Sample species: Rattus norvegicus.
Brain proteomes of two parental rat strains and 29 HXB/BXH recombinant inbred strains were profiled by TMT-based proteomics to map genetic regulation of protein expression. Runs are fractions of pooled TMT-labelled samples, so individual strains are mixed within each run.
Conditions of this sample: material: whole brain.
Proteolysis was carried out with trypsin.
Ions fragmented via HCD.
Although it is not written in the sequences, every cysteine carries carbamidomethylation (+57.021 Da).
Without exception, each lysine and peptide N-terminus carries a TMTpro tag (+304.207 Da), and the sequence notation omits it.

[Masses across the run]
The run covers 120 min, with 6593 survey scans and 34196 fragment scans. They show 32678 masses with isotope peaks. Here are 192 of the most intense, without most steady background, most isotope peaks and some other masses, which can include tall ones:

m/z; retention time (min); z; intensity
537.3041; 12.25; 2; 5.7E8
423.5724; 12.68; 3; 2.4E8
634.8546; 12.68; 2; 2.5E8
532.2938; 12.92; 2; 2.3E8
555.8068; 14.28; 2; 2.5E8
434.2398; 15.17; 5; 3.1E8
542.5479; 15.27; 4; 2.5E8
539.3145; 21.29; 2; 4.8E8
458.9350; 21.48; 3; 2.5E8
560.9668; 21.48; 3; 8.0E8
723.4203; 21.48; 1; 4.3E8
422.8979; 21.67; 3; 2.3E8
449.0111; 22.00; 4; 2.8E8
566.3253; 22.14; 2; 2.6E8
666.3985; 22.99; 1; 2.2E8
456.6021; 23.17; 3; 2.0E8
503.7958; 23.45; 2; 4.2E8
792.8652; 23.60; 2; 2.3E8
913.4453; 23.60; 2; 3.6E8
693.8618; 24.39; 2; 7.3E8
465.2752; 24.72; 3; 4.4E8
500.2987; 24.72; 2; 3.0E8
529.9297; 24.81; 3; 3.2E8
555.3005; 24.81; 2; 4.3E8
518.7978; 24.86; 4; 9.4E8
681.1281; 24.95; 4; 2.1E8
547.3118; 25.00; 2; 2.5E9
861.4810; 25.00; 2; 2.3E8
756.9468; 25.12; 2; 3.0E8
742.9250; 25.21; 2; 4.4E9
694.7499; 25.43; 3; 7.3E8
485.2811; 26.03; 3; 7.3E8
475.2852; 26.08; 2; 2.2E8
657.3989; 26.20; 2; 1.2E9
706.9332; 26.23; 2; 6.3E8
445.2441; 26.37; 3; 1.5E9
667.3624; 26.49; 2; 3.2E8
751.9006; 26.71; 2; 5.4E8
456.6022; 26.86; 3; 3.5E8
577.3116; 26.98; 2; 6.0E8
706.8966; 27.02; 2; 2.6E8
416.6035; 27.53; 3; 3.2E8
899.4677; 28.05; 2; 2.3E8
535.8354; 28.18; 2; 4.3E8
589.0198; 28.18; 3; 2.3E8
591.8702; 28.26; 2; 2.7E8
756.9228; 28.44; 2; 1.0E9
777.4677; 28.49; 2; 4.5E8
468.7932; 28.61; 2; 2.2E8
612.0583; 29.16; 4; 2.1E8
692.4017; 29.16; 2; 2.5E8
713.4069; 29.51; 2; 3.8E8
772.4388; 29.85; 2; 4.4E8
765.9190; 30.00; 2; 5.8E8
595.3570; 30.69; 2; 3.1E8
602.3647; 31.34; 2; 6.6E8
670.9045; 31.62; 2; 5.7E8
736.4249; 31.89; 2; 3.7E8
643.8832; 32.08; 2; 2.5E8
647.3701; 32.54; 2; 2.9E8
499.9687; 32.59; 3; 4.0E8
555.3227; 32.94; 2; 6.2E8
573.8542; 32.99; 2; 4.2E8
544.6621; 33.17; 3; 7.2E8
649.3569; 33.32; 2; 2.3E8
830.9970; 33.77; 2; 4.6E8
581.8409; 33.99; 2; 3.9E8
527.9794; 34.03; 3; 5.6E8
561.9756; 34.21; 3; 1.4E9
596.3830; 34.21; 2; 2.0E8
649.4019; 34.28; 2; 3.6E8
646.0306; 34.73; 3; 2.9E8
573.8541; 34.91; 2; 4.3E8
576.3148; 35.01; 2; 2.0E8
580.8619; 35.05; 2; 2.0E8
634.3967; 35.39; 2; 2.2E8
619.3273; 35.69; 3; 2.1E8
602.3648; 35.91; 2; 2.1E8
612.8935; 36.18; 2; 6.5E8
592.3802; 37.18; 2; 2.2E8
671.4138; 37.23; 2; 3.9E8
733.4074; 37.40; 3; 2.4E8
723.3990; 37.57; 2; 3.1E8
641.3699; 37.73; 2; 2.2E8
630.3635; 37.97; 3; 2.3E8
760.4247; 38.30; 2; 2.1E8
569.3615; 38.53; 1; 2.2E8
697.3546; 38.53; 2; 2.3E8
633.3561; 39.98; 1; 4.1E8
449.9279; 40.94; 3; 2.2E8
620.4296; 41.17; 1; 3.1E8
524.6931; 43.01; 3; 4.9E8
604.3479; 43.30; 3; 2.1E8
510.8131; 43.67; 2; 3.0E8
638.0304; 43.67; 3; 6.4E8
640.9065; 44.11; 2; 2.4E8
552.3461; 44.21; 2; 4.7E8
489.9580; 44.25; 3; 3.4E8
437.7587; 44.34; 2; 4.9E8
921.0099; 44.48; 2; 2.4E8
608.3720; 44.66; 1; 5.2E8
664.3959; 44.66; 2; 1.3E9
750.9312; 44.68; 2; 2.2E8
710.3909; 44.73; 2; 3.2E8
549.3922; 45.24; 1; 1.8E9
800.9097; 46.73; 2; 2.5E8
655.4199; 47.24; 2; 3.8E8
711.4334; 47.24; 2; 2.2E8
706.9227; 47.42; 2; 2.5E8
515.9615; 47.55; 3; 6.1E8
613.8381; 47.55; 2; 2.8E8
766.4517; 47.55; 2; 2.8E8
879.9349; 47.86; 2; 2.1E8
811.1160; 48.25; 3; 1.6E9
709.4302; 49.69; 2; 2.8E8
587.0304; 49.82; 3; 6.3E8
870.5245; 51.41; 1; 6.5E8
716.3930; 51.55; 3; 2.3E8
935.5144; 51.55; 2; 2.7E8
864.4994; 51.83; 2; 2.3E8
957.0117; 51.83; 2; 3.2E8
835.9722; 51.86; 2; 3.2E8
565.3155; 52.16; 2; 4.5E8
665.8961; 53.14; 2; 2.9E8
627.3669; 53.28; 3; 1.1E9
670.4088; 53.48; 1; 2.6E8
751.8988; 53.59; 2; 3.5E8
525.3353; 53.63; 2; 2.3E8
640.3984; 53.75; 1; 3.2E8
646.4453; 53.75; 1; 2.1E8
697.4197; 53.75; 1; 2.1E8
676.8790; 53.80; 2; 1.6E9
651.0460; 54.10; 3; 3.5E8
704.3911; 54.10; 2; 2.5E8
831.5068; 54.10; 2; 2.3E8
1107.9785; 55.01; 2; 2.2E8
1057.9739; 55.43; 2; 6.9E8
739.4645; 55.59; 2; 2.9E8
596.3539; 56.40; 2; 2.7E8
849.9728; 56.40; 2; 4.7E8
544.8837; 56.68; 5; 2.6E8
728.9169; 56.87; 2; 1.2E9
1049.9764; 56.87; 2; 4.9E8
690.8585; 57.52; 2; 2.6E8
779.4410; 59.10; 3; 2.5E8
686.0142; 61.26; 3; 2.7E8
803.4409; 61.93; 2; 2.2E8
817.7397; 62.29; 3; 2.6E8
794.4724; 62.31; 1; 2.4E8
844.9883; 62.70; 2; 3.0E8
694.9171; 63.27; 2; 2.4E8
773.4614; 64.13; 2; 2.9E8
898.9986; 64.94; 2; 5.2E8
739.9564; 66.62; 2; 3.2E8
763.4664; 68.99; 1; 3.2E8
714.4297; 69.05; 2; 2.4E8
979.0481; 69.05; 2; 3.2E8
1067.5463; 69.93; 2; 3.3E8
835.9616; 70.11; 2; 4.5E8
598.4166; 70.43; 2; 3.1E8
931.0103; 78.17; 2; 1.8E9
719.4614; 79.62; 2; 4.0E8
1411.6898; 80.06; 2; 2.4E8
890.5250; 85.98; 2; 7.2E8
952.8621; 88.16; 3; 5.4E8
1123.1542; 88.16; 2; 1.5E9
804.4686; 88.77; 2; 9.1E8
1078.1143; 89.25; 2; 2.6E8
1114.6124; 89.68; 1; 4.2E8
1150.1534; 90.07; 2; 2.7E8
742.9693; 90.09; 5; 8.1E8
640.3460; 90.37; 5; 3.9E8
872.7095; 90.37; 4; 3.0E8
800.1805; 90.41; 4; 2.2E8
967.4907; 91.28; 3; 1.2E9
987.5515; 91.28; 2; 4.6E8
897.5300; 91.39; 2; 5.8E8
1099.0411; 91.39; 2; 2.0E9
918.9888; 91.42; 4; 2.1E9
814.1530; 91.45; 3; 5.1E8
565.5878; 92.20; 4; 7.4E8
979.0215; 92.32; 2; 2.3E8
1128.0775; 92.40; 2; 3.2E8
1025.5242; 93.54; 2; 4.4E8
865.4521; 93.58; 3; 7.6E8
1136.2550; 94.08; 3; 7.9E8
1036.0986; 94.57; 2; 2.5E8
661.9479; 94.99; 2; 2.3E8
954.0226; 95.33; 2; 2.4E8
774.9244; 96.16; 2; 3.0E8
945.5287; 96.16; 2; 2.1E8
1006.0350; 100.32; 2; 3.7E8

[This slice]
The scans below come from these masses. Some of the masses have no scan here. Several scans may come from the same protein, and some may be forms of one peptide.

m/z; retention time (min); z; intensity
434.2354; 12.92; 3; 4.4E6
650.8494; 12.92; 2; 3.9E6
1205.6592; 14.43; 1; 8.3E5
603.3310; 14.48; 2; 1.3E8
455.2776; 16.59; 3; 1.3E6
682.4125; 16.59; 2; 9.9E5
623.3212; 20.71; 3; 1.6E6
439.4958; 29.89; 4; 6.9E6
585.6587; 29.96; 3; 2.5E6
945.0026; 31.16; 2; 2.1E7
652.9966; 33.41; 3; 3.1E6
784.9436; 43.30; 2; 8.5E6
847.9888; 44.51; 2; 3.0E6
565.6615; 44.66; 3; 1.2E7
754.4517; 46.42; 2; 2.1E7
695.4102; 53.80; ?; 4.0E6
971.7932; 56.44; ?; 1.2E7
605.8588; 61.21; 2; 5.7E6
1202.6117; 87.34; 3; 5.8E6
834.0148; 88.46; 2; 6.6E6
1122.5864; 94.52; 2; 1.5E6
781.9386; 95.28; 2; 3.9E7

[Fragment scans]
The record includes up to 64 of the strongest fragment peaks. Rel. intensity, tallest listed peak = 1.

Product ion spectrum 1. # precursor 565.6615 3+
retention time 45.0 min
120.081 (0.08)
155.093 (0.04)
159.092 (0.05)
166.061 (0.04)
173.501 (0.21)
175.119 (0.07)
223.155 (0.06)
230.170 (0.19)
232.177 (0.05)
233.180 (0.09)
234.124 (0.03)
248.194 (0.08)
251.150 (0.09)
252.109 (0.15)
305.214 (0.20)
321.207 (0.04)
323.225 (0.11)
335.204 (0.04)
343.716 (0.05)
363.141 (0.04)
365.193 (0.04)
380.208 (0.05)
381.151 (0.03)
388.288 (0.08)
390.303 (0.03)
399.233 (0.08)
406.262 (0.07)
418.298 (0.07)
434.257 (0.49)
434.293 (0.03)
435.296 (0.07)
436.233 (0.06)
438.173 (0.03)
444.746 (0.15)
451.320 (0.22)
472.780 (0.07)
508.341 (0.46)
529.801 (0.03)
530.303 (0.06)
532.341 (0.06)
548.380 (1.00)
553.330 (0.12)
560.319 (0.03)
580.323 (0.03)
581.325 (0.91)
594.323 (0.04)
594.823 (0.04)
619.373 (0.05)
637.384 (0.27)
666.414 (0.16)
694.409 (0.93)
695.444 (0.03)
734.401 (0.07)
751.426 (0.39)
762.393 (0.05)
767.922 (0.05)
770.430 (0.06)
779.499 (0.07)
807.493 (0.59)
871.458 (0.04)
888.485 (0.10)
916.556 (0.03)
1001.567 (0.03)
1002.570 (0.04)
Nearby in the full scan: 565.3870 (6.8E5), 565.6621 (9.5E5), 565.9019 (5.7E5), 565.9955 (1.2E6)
Sequences that fit:
- EFILHNEGK (confidence 99%)
Protein: Formin-like 2 (Fmnl2, A0ABK0L3S1)
Interpreted peaks: {"y_1": 451.320, "y_2": 508.341, "y_3": 637.384, "y_4": 751.426, "y_5": 888.485, "y_5++": 444.746, "y_6": 1001.567, "b_1": 434.257, "b_2": 581.325, "b_3": 694.409, "b_4": 807.493, "b_5++": 472.780, "b_6++": 529.801, "b_7++": 594.323, "y_1-NH3": 434.293, "y_3-H2O": 619.373, "y_4-NH3": 734.401, "y_5-NH3": 871.458, "y_5-NH3++": 436.233, "a_1": 406.262, "a_2": 553.330, "a_3": 666.414, "a_4": 779.499, "int LH-CO": 223.155, "int LH": 251.150, "int HN": 252.109, "int HNE-H2O": 363.141, "int LHN": 365.193, "int HNE": 381.151, "int HNEG": 438.173, "immonium F": 120.081, "cleaved tag": 305.214, "b_7++ iso1": 594.823, "y_6 iso1": 1002.570}

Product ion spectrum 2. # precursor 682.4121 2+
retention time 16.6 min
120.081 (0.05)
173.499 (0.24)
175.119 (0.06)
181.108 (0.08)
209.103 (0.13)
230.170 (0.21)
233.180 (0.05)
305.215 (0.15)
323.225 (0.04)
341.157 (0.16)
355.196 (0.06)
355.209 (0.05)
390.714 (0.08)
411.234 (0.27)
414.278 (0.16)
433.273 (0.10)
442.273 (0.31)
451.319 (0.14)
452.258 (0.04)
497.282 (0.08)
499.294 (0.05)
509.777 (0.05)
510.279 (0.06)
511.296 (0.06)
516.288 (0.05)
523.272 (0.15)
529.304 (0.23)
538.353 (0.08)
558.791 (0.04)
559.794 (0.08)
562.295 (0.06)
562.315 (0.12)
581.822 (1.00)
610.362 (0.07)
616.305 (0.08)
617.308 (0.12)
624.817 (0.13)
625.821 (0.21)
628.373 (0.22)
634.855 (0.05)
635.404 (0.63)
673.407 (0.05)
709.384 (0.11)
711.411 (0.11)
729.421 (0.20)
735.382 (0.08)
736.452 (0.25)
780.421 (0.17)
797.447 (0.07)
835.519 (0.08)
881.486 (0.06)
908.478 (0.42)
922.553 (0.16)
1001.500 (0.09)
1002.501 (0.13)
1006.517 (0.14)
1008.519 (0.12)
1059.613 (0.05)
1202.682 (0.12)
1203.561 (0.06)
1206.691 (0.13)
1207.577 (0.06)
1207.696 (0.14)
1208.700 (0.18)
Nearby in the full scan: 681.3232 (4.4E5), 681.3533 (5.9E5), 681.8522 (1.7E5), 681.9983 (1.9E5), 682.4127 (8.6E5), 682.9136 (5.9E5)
Sequences that fit:
- HSVTPSK (confidence 99%)
Protein: Calsyntenin-3 (Clstn3, Q8R553)
Interpreted peaks: {"y_1": 451.319, "y_2": 538.353, "y_3": 635.404, "y_4": 736.452, "y_5": 835.519, "y_6": 922.553, "b_1": 442.273, "b_2": 529.304, "b_3": 628.373, "b_4": 729.421, "b_2-H2O": 511.296, "b_3-H2O": 610.362, "b_4-H2O": 711.411, "a_1": 414.278, "parent-H2O++": 673.407, "cleaved tag": 305.215}

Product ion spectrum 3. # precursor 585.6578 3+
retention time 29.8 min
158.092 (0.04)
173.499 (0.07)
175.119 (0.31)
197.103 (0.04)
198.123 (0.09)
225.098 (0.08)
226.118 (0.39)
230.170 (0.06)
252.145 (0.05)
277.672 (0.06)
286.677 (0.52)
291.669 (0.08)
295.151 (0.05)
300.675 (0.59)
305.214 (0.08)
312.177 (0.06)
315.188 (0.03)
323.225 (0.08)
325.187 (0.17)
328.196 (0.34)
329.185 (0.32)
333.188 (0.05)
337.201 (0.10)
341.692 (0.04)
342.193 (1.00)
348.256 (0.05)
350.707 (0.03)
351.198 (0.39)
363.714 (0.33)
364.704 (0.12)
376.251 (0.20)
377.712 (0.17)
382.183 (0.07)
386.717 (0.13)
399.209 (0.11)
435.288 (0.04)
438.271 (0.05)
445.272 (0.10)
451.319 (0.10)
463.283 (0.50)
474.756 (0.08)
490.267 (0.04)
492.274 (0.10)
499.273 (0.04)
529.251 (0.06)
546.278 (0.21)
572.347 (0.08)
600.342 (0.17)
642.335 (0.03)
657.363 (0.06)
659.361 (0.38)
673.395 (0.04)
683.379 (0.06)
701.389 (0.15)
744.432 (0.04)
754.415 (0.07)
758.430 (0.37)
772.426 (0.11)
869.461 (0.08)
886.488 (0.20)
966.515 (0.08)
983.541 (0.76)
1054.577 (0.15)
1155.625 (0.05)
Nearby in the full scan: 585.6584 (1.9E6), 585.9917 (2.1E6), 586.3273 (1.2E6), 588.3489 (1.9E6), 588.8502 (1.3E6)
Sequences that fit:
- ASHTAPQVLFSHR (confidence 99%)
Protein: Actin-related protein 2/3 complex subunit 2 (Arpc2, P85970)
Interpreted peaks: {"y_1": 175.119, "y_2": 312.177, "y_3": 399.209, "y_4": 546.278, "y_5": 659.361, "y_6": 758.430, "y_7": 886.488, "y_8": 983.541, "y_8++": 492.274, "y_9": 1054.577, "y_10": 1155.625, "b_1": 376.251, "b_2": 463.283, "b_3": 600.342, "b_3++": 300.675, "b_4": 701.389, "b_4++": 351.198, "b_5": 772.426, "b_5++": 386.717, "b_7++": 499.273, "y_1-NH3": 158.092, "y_2-NH3": 295.151, "y_3-NH3": 382.183, "y_4-NH3": 529.251, "y_5-NH3": 642.335, "y_7-NH3": 869.461, "y_8-NH3": 966.515, "b_2-H2O": 445.272, "b_3-H2O++": 291.669, "b_4-H2O": 683.379, "b_4-H2O++": 342.193, "b_5-H2O": 754.415, "b_5-H2O++": 377.712, "b_7-H2O++": 490.267, "a_1": 348.256, "a_2": 435.288, "a_3": 572.347, "a_4": 673.395, "a_5": 744.432, "int SH-CO": 197.103, "int PQ-CO": 198.123, "int SH": 225.098, "int PQ": 226.118, "int PQV": 325.187, "int PQVL": 438.271, "cleaved tag": 305.214}

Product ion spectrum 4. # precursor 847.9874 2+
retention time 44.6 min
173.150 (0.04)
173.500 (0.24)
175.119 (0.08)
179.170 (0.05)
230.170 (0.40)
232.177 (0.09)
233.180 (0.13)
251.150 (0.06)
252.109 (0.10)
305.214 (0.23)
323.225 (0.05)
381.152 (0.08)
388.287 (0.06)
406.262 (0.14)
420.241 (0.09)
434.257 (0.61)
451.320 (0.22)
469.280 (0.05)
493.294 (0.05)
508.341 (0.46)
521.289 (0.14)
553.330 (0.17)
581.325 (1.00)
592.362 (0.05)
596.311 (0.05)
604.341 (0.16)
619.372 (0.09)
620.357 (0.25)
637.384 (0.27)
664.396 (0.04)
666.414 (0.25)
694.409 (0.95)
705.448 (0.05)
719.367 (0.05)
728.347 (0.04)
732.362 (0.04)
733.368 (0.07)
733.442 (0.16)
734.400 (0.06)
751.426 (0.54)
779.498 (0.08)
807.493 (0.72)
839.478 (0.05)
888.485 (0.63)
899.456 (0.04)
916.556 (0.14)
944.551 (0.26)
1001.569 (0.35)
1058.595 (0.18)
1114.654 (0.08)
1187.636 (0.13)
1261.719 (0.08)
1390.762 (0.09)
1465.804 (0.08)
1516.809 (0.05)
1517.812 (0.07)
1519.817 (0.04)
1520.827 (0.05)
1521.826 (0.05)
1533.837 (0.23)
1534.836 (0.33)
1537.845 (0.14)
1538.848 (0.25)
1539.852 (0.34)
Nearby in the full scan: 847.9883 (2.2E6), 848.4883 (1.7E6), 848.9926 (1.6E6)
Same neutral mass as scan 1, at another charge and at about the same time. Shared peaks include that scan's b_3, b_4, y_1, y_2, y_3, y_4, y_5 and y_6.
Sequences that fit:
- EFILHNEGK (confidence 99%)
Protein: Formin-like 2 (Fmnl2, A0ABK0L3S1)
Interpreted peaks: {"y_1": 451.320, "y_2": 508.341, "y_3": 637.384, "y_4": 751.426, "y_5": 888.485, "y_6": 1001.569, "y_7": 1114.654, "y_8": 1261.719, "b_1": 434.257, "b_2": 581.325, "b_3": 694.409, "b_4": 807.493, "b_5": 944.551, "b_6": 1058.595, "b_7": 1187.636, "y_3-H2O": 619.372, "y_3-NH3": 620.357, "y_4-NH3": 734.400, "b_6-NH3++": 521.289, "a_1": 406.262, "a_2": 553.330, "a_3": 666.414, "a_4": 779.498, "a_5": 916.556, "parent-NH3++": 839.478, "int LH": 251.150, "int HN": 252.109, "int HNE": 381.152, "cleaved tag": 305.214}

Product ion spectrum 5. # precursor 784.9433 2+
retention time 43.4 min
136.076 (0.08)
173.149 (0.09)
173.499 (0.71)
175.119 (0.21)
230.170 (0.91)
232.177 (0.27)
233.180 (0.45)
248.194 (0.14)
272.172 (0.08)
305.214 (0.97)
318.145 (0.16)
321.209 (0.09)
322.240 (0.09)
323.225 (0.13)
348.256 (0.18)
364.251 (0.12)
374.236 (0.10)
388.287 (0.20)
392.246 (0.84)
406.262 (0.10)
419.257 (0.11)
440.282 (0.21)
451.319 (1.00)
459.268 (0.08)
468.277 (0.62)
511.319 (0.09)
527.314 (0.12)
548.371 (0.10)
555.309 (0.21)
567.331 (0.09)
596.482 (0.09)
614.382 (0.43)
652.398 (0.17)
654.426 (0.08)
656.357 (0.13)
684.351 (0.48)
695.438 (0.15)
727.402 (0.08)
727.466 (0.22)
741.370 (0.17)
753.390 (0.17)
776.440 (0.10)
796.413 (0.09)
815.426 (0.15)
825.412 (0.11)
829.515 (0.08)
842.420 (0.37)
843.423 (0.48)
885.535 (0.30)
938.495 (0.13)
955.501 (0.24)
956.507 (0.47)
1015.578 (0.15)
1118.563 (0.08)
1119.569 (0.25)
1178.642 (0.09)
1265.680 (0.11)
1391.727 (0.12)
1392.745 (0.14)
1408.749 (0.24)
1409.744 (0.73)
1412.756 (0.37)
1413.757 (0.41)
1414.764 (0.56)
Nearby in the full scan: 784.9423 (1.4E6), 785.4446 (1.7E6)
Sequences that fit:
- SYEGTLYK (confidence 99%)
Protein: SET binding factor 1 (Sbf1, M0RAP5)
Interpreted peaks: {"y_1": 451.319, "y_2": 614.382, "y_3": 727.466, "y_5": 885.535, "b_1": 392.246, "b_2": 555.309, "b_3": 684.351, "b_4": 741.370, "b_5": 842.420, "b_6": 955.501, "b_7": 1118.563, "a_1": 364.251, "a_2": 527.314, "a_3": 656.357, "immonium Y": 136.076, "cleaved tag": 305.214}

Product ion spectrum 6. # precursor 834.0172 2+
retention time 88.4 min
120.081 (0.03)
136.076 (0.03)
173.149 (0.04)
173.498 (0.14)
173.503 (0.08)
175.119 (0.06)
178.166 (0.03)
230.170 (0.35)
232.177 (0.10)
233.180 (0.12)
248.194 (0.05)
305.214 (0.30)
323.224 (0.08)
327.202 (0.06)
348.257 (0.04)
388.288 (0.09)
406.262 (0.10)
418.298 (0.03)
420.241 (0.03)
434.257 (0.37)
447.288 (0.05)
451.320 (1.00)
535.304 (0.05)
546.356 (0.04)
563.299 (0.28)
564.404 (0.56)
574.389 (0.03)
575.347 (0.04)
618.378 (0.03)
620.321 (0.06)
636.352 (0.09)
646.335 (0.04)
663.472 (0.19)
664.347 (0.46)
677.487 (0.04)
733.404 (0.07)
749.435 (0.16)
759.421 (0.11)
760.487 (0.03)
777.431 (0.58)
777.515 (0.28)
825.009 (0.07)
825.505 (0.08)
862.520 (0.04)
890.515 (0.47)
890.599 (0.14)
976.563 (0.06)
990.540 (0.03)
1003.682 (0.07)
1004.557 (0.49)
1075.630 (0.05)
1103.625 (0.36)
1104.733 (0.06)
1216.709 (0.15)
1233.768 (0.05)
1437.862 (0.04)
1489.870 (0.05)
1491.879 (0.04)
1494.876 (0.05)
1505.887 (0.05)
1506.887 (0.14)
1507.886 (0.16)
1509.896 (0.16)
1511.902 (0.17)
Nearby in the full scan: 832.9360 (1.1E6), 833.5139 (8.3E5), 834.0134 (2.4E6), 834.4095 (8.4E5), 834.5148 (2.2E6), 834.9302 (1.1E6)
Sequences that fit:
- EETLLNVIK (confidence 99%)
Protein: Inositol 1,4,5-trisphosphate-gated calcium channel ITPR1 (Itpr1, P29994) (or a close relative)
Interpreted peaks: {"y_1": 451.320, "y_2": 564.404, "y_3": 663.472, "y_4": 777.515, "y_5": 890.599, "y_6": 1003.682, "y_7": 1104.733, "y_8": 1233.768, "b_1": 434.257, "b_2": 563.299, "b_3": 664.347, "b_4": 777.431, "b_5": 890.515, "b_6": 1004.557, "b_7": 1103.625, "b_8": 1216.709, "y_4-NH3": 760.487, "b_3-H2O": 646.335, "b_4-H2O": 759.421, "a_1": 406.262, "a_2": 535.304, "a_3": 636.352, "a_4": 749.435, "a_5": 862.520, "a_6": 976.563, "a_7": 1075.630, "parent-H2O++": 825.009, "parent-NH3++": 825.505, "int LNV": 327.202, "cleaved tag": 305.214}

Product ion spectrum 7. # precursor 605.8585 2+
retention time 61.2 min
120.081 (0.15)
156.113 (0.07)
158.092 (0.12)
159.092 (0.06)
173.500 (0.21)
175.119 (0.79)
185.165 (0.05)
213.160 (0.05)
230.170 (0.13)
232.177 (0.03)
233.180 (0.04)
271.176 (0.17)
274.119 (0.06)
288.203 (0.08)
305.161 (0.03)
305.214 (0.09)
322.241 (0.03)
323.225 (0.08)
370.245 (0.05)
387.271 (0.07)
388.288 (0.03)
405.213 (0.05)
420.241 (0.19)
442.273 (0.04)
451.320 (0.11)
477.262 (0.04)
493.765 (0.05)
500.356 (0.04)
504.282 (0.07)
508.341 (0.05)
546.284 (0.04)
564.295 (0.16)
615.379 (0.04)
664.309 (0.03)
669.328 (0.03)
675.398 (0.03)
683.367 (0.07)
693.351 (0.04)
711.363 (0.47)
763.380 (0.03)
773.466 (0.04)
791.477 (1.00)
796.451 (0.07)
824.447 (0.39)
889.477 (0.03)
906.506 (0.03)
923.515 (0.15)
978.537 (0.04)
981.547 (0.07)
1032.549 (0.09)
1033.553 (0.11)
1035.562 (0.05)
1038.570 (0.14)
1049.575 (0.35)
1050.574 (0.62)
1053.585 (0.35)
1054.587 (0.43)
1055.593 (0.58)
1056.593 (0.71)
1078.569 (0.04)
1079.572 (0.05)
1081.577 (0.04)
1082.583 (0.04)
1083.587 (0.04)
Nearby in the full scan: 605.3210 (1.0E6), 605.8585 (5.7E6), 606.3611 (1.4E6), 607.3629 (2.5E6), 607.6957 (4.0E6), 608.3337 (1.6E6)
Sequences that fit:
- DGSFIVLR (confidence 99%)
Protein: EMAP like 6 (Eml6, A0ABK0LRF1)
Interpreted peaks: {"y_1": 175.119, "y_2": 288.203, "y_3": 387.271, "y_4": 500.356, "y_7": 791.477, "b_1": 420.241, "b_2": 477.262, "b_3": 564.295, "b_4": 711.363, "b_5": 824.447, "b_6": 923.515, "y_1-NH3": 158.092, "y_2-NH3": 271.176, "y_3-NH3": 370.245, "y_7-H2O": 773.466, "b_3-H2O": 546.284, "b_4-H2O": 693.351, "a_4": 683.367, "a_5": 796.451, "int IV-CO": 185.165, "int IV": 213.160, "int GSFI": 405.213, "immonium F": 120.081, "cleaved tag": 305.214}

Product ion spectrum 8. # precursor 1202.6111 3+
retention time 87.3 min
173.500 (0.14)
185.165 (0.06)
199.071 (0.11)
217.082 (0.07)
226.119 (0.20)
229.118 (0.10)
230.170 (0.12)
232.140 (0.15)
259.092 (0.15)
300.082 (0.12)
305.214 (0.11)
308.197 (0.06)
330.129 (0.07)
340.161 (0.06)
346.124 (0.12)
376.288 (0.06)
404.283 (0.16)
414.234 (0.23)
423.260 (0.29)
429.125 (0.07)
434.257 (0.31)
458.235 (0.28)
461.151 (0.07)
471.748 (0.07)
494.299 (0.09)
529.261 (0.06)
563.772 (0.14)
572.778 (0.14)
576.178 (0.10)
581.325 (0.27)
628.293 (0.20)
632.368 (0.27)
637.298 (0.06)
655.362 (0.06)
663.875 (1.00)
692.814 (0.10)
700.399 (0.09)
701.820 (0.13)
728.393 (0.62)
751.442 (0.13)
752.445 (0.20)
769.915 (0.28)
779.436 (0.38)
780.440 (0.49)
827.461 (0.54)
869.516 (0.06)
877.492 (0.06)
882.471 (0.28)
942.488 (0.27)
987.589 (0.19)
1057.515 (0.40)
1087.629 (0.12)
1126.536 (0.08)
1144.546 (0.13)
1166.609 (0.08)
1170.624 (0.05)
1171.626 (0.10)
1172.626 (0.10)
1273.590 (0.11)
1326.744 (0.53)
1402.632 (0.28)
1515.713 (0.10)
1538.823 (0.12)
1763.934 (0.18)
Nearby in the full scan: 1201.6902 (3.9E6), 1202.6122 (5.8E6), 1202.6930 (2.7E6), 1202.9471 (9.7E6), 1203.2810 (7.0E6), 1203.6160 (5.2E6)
Sequences that fit:
- EFFVDDSEEIVEVPQPDPNQPKPEGR (confidence 99%)
Protein: Disco-interacting protein 2 homolog B (Dip2b, A0ABK0M0J6)
Interpreted peaks: {"y_2": 232.140, "y_4": 458.235, "y_6": 987.589, "y_6++": 494.299, "y_9": 1326.744, "y_9++": 663.875, "y_11": 1538.823, "y_11++": 769.915, "y_13": 1763.934, "y_13++": 882.471, "b_1": 434.257, "b_2": 581.325, "b_3": 728.393, "b_4": 827.461, "b_5": 942.488, "b_6": 1057.515, "b_7": 1144.546, "b_8": 1273.590, "b_9": 1402.632, "b_10": 1515.713, "y_9-NH3++": 655.362, "b_7-H2O": 1126.536, "a_3": 700.399, "int SE-H2O": 199.071, "int SE": 217.082, "int PQ": 226.119, "int VE": 229.118, "int EE": 259.092, "int VDD": 330.129, "int PNQ": 340.161, "int SEE": 346.124, "int DSEE": 461.151, "int PNQPK": 869.516, "cleaved tag": 305.214}

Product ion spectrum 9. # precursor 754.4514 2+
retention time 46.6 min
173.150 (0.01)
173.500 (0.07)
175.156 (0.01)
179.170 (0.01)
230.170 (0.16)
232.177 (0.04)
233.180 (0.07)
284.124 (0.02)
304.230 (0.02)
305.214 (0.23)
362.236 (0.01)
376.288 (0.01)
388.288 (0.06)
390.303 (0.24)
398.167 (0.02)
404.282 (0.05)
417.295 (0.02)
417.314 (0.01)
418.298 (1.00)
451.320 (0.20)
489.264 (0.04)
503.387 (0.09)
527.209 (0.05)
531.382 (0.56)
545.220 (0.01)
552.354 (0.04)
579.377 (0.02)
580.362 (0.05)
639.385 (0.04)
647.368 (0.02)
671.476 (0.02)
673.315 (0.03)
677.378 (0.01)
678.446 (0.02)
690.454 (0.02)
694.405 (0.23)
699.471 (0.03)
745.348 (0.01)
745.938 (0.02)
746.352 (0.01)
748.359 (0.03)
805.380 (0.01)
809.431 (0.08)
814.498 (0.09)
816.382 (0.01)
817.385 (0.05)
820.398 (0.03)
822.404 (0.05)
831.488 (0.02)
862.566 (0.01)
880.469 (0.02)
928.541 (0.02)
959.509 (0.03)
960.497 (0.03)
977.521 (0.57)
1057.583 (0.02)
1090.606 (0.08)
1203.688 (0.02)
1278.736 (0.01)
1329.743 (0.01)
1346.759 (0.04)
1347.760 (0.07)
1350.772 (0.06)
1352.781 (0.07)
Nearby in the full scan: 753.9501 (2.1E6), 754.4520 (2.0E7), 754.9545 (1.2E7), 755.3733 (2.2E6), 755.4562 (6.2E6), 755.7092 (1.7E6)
Sequences that fit:
- LIPADNEK (confidence 99%)
Protein: Dihydrolipoyllysine-residue acetyltransferase component of pyruvate dehydrogenase complex, mitochondrial (Dlat, P08461)
Interpreted peaks: {"y_1": 451.320, "y_2": 580.362, "y_3": 694.405, "y_4": 809.431, "y_5": 880.469, "y_6": 977.521, "y_6++": 489.264, "y_7": 1090.606, "b_1": 418.298, "b_2": 531.382, "b_4": 699.471, "b_5": 814.498, "b_6": 928.541, "b_7": 1057.583, "y_3-NH3": 677.378, "y_6-H2O": 959.509, "y_6-NH3": 960.497, "a_1": 390.303, "a_2": 503.387, "a_4": 671.476, "parent-NH3++": 745.938, "int PAD": 284.124, "int PADN": 398.167, "int PADNE": 527.209, "cleaved tag": 305.214}

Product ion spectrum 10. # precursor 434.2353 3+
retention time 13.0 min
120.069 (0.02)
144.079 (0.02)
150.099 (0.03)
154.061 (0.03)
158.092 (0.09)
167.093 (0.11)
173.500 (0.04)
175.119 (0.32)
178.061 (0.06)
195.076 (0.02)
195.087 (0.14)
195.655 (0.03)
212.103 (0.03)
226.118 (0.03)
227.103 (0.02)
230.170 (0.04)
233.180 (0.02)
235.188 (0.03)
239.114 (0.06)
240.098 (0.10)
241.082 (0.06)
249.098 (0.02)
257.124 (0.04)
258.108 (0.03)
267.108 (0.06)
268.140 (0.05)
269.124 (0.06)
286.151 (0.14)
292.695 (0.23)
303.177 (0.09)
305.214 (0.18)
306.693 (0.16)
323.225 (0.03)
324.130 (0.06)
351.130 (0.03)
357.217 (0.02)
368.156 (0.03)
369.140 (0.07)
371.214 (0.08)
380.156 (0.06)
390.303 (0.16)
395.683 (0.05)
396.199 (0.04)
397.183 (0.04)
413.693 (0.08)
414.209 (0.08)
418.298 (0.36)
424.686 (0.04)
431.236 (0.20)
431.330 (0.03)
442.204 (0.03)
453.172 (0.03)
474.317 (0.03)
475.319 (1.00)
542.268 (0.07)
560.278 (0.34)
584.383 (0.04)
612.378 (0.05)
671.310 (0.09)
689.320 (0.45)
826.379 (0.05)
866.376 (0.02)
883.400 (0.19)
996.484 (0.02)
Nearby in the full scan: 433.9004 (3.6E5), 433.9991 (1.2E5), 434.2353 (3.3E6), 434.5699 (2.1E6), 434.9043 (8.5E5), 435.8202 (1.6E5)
Sequences that fit:
- LGHEEQQR (confidence 99%)
Protein: Reticulocalbin-2 (Rcn2, Q62703)
Interpreted peaks: {"y_1": 175.119, "y_2": 303.177, "y_3": 431.236, "y_4": 560.278, "y_5": 689.320, "y_6": 826.379, "y_6++": 413.693, "y_7": 883.400, "y_7++": 442.204, "b_1": 418.298, "b_2": 475.319, "b_3": 612.378, "b_3++": 306.693, "b_4++": 371.214, "y_1-NH3": 158.092, "y_2-NH3": 286.151, "y_3-NH3": 414.209, "y_4-H2O": 542.268, "y_5-H2O": 671.310, "y_7-NH3": 866.376, "a_1": 390.303, "a_3": 584.383, "int GH-CO": 167.093, "int GH": 195.087, "int HE-CO": 239.114, "int EQ-H2O": 240.098, "int HE-H2O": 249.098, "int QQ": 257.124, "int EQ": 258.108, "int HE": 267.108, "int GHE": 324.130, "int GHEE": 453.172, "cleaved tag": 305.214}

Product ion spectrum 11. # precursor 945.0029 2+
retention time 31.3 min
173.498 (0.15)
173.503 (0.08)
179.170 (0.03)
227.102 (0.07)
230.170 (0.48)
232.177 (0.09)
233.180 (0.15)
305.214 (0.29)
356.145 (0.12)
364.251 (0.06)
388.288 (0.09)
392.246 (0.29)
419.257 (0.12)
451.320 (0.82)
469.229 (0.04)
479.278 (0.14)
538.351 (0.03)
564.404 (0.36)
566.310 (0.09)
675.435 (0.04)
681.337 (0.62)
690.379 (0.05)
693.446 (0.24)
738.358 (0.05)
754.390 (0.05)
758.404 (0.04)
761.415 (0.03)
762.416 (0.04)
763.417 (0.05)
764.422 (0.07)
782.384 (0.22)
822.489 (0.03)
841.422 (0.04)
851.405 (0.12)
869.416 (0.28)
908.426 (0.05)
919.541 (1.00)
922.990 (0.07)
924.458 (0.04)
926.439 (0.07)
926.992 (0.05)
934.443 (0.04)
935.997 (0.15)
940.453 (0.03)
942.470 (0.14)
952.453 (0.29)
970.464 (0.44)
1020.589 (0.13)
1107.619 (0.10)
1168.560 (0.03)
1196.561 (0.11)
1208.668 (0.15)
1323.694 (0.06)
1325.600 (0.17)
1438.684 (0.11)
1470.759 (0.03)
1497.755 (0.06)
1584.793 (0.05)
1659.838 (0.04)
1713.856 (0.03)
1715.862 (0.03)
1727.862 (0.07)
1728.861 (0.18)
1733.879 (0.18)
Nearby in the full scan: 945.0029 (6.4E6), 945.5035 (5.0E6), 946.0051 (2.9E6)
Sequences that fit:
- SSSDTSTPEELK (confidence 99%)
Protein: BTB/POZ domain-containing protein 8 (Btbd8, D4A0X3)
Interpreted peaks: {"y_1": 451.320, "y_2": 564.404, "y_3": 693.446, "y_4": 822.489, "y_5": 919.541, "y_6": 1020.589, "y_7": 1107.619, "y_8": 1208.668, "y_9": 1323.694, "y_11": 1497.755, "b_1": 392.246, "b_2": 479.278, "b_3": 566.310, "b_4": 681.337, "b_5": 782.384, "b_6": 869.416, "b_7": 970.464, "b_9": 1196.561, "b_10": 1325.600, "b_11": 1438.684, "y_3-H2O": 675.435, "b_6-H2O": 851.405, "b_7-H2O": 952.453, "a_1": 364.251, "a_5": 754.390, "a_6": 841.422, "a_7": 942.470, "a_9": 1168.560, "parent-H2O++": 935.997, "int PE": 227.102, "int PEE": 356.145, "int PEEL": 469.229, "cleaved tag": 305.214}

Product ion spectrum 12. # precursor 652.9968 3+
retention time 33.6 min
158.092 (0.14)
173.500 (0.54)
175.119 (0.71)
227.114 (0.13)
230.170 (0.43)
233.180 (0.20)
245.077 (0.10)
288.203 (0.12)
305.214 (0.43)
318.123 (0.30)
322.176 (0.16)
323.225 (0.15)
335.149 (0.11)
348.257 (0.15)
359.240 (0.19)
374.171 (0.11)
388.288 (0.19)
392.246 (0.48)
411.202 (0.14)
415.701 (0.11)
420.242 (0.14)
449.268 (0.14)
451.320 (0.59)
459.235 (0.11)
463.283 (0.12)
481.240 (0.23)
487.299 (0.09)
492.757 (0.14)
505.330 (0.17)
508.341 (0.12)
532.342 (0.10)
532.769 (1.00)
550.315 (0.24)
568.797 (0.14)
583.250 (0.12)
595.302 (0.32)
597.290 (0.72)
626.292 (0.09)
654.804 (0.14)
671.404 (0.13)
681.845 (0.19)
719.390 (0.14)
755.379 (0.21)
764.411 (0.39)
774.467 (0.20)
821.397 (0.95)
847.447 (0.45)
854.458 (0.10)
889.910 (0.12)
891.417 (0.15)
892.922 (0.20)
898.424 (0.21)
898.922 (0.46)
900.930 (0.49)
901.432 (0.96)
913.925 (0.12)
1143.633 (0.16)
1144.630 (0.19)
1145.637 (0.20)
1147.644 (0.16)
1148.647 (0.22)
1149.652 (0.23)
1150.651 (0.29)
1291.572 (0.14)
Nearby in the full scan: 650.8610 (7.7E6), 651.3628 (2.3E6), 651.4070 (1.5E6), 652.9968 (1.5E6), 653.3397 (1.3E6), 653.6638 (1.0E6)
Sequences that fit:
- SASVDESRPEFICR (confidence 99%)
Protein: Autophagy related 2B (Atg2b, F1MAF8)
Interpreted peaks: {"y_1": 175.119, "y_2": 335.149, "y_4": 595.302, "y_6": 821.397, "y_6++": 411.202, "y_8++": 532.769, "y_9++": 597.290, "y_10++": 654.804, "b_1": 392.246, "b_2": 463.283, "b_3": 550.315, "b_5": 764.411, "b_8++": 568.797, "b_10++": 681.845, "b_11++": 755.379, "y_1-NH3": 158.092, "y_2-NH3": 318.123, "y_10-NH3": 1291.572, "int PEF": 374.171, "cleaved tag": 305.214}

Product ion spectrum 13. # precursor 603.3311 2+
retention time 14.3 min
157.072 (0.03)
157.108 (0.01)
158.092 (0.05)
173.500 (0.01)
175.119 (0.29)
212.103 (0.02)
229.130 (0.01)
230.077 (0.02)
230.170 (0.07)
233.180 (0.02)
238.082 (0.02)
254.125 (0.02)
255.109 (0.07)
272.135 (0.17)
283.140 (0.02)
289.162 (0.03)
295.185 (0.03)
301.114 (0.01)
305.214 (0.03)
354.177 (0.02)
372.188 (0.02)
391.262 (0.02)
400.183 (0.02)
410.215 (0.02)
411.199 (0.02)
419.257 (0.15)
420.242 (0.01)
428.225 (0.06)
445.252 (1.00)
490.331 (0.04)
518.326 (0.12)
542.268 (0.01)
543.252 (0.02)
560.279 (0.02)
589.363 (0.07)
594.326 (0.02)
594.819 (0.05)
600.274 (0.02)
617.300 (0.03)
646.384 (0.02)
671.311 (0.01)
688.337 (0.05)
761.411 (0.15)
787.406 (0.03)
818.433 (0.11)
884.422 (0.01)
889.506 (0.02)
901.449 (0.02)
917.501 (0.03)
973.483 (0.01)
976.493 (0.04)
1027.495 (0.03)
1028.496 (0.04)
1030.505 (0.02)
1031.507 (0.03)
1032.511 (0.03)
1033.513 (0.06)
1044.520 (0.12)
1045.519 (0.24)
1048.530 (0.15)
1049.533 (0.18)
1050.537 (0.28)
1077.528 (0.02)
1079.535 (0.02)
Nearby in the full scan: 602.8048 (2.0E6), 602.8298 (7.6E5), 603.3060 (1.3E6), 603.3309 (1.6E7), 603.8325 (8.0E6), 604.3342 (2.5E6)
Sequences that fit:
- NVAGDGVNR (confidence 99%)
Protein: Rabphilin-3A (Rph3a, P47709)
Interpreted peaks: {"y_1": 175.119, "y_2": 289.162, "y_4": 445.252, "y_5": 560.279, "y_6": 617.300, "y_7": 688.337, "y_8": 787.406, "b_1": 419.257, "b_2": 518.326, "b_3": 589.363, "b_4": 646.384, "b_5": 761.411, "b_6": 818.433, "b_7": 917.501, "y_1-H2O": 157.108, "y_1-NH3": 158.092, "y_2-NH3": 272.135, "y_4-NH3": 428.225, "y_5-H2O": 542.268, "y_5-NH3": 543.252, "y_6-NH3": 600.274, "y_7-NH3": 671.311, "a_1": 391.262, "a_2": 490.331, "a_7": 889.506, "parent-H2O++": 594.326, "parent-NH3++": 594.819, "int GDG": 230.077, "int AGDG": 301.114, "cleaved tag": 305.214}

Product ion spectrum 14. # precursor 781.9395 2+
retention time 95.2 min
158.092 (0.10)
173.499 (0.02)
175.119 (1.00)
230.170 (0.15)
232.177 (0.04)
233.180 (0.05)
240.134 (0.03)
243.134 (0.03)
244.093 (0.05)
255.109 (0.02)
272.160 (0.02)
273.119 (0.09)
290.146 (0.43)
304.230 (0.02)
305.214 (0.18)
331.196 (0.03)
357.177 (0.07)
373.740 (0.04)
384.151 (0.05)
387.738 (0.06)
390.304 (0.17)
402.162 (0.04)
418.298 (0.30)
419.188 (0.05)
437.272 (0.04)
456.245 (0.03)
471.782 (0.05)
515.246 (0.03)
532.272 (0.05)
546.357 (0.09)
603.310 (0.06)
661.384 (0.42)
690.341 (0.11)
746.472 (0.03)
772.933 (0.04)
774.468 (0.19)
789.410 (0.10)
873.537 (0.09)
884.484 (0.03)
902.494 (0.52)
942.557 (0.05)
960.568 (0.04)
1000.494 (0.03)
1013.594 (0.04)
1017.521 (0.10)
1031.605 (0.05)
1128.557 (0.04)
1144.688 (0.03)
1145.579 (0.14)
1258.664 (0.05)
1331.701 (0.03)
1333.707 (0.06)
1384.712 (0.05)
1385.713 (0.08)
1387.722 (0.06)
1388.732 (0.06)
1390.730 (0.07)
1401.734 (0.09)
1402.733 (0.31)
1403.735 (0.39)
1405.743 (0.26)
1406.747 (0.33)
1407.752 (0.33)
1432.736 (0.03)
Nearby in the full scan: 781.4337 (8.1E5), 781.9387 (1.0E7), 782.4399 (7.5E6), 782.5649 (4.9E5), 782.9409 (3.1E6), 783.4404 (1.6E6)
Sequences that fit:
- LQDIVSALEDR (confidence 99%)
Protein: Inositol 1,4,5-trisphosphate-gated calcium channel ITPR1 (Itpr1, P29994)
Interpreted peaks: {"y_1": 175.119, "y_2": 290.146, "y_3": 419.188, "y_4": 532.272, "y_5": 603.310, "y_6": 690.341, "y_7": 789.410, "y_8": 902.494, "y_9": 1017.521, "y_10": 1145.579, "b_1": 418.298, "b_2": 546.357, "b_3": 661.384, "b_4": 774.468, "b_5": 873.537, "b_6": 960.568, "b_7": 1031.605, "b_8": 1144.688, "y_1-NH3": 158.092, "y_2-NH3": 273.119, "y_3-NH3": 402.162, "y_4-NH3": 515.246, "y_8-H2O": 884.484, "y_9-NH3": 1000.494, "y_10-NH3": 1128.557, "b_6-H2O": 942.557, "b_7-H2O": 1013.594, "a_1": 390.304, "a_4": 746.472, "parent-H2O++": 772.933, "int LE": 243.134, "int QD": 244.093, "int SAL": 272.160, "int QDI": 357.177, "int QDIV": 456.245, "cleaved tag": 305.214}

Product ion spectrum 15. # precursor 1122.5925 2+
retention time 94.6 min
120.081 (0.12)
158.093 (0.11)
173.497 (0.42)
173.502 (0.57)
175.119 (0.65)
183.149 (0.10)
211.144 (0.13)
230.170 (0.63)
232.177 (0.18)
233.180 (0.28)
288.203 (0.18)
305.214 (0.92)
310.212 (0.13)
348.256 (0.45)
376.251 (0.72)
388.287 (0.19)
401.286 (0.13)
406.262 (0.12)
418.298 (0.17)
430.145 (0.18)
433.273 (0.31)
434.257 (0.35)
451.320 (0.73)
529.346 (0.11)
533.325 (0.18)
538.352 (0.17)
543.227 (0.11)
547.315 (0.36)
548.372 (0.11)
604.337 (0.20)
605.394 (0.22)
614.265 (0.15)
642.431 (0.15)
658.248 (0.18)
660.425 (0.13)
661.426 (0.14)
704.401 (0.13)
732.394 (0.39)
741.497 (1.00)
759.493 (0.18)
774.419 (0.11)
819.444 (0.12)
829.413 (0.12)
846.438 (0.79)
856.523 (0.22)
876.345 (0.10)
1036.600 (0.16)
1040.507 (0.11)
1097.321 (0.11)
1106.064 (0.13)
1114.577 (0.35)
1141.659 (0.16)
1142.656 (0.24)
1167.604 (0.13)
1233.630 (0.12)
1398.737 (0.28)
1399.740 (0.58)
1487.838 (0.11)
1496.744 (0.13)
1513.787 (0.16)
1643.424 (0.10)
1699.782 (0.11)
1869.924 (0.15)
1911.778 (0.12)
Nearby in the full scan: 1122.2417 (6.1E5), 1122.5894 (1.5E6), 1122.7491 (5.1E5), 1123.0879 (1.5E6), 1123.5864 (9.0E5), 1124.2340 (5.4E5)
Sequences that fit:
- AGNGQNPCGVEDVLQLLR (confidence 99%)
Protein: E3 ubiquitin-protein ligase (Hectd1, D3ZLS5)
Interpreted peaks: {"y_1": 175.119, "y_2": 288.203, "y_3": 401.286, "y_4": 529.346, "y_5": 642.431, "y_6": 741.497, "y_7": 856.523, "y_10": 1141.659, "y_12": 1398.737, "b_1": 376.251, "b_2": 433.273, "b_3": 547.315, "b_4": 604.337, "b_5": 732.394, "b_6": 846.438, "y_1-NH3": 158.093, "b_6-NH3": 829.413, "a_1": 348.256, "a_5": 704.401, "int PCGVED": 658.248, "cleaved tag": 305.214}

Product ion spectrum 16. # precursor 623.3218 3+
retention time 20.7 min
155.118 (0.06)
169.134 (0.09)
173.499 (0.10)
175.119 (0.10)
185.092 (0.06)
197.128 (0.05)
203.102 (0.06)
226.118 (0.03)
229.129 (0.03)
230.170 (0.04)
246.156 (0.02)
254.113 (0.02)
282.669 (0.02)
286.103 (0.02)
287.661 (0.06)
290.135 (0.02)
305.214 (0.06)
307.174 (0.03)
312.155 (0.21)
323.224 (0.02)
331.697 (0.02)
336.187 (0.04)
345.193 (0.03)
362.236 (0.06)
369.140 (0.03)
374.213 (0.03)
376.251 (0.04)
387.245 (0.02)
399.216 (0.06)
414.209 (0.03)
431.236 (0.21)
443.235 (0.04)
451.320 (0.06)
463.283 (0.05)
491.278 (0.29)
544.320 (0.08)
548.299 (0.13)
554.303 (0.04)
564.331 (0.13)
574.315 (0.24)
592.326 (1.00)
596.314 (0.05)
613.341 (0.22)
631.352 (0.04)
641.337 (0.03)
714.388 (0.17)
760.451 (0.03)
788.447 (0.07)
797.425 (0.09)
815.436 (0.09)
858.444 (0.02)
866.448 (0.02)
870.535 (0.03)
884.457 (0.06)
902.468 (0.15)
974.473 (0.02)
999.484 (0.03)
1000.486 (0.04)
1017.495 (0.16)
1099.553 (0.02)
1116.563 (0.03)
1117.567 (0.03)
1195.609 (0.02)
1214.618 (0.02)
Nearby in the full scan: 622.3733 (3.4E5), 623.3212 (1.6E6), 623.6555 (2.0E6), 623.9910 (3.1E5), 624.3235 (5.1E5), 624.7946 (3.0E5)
Sequences that fit:
- GETPVNSTM[Oxidation]SIGQAR (confidence 99%)
Protein: Guanine nucleotide-binding protein subunit gamma (Gng3, A6HZV1)
Interpreted peaks: {"y_1": 175.119, "y_2": 246.156, "y_3": 374.213, "y_4": 431.236, "y_5": 544.320, "y_6": 631.352, "b_1": 362.236, "b_2": 491.278, "b_3": 592.326, "b_5": 788.447, "y_2-NH3": 229.129, "y_4-NH3": 414.209, "y_6-H2O": 613.341, "y_6-H2O++": 307.174, "y_7-CH4SO": 714.388, "y_8-CH4SO": 815.436, "y_9-CH4SO": 902.468, "b_3-H2O": 574.315, "a_2": 463.283, "a_3": 564.331, "a_5": 760.451, "int PV-CO": 169.134, "int PV": 197.128, "cleaved tag": 305.214}

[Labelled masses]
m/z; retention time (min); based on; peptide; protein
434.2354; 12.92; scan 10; LGHEEQQR; Rcn2
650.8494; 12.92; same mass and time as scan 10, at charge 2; LGHEEQQR; Rcn2
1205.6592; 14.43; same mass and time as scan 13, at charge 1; NVAGDGVNR; Rph3a
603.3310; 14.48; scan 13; NVAGDGVNR; Rph3a
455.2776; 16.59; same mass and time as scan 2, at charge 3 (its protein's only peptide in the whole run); HSVTPSK; Clstn3 (rests on one peptide)
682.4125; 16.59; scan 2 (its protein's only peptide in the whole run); HSVTPSK; Clstn3 (rests on one peptide)
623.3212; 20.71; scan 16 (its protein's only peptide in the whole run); GETPVNSTM[Oxidation]SIGQAR; Gng3 (rests on one peptide)
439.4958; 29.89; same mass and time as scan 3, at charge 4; ASHTAPQVLFSHR; Arpc2
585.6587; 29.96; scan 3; ASHTAPQVLFSHR; Arpc2
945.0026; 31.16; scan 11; SSSDTSTPEELK; Btbd8
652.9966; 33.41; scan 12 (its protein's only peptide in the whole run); SASVDESRPEFICR; Atg2b (rests on one peptide)
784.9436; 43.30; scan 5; SYEGTLYK; Sbf1
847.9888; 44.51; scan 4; EFILHNEGK; Fmnl2
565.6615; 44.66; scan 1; EFILHNEGK; Fmnl2
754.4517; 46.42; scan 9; LIPADNEK; Dlat
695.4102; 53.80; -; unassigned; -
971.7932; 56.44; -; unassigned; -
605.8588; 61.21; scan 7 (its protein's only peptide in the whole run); DGSFIVLR; Eml6 (rests on one peptide)
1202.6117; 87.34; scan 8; EFFVDDSEEIVEVPQPDPNQPKPEGR; Dip2b
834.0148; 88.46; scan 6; EETLLNVIK; Itpr1 (or a close relative)
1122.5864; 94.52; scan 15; AGNGQNPCGVEDVLQLLR; Hectd1
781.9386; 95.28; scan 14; LQDIVSALEDR; Itpr1

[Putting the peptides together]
- Scans 6 and 14: 2 peptides of Inositol 1,4,5-trisphosphate-gated calcium channel ITPR1 (Itpr1, P29994). These scans cover residues 1604-1614 and 2424-2432 of its 2750 residues. 1 of the peptides could also come from a close relative.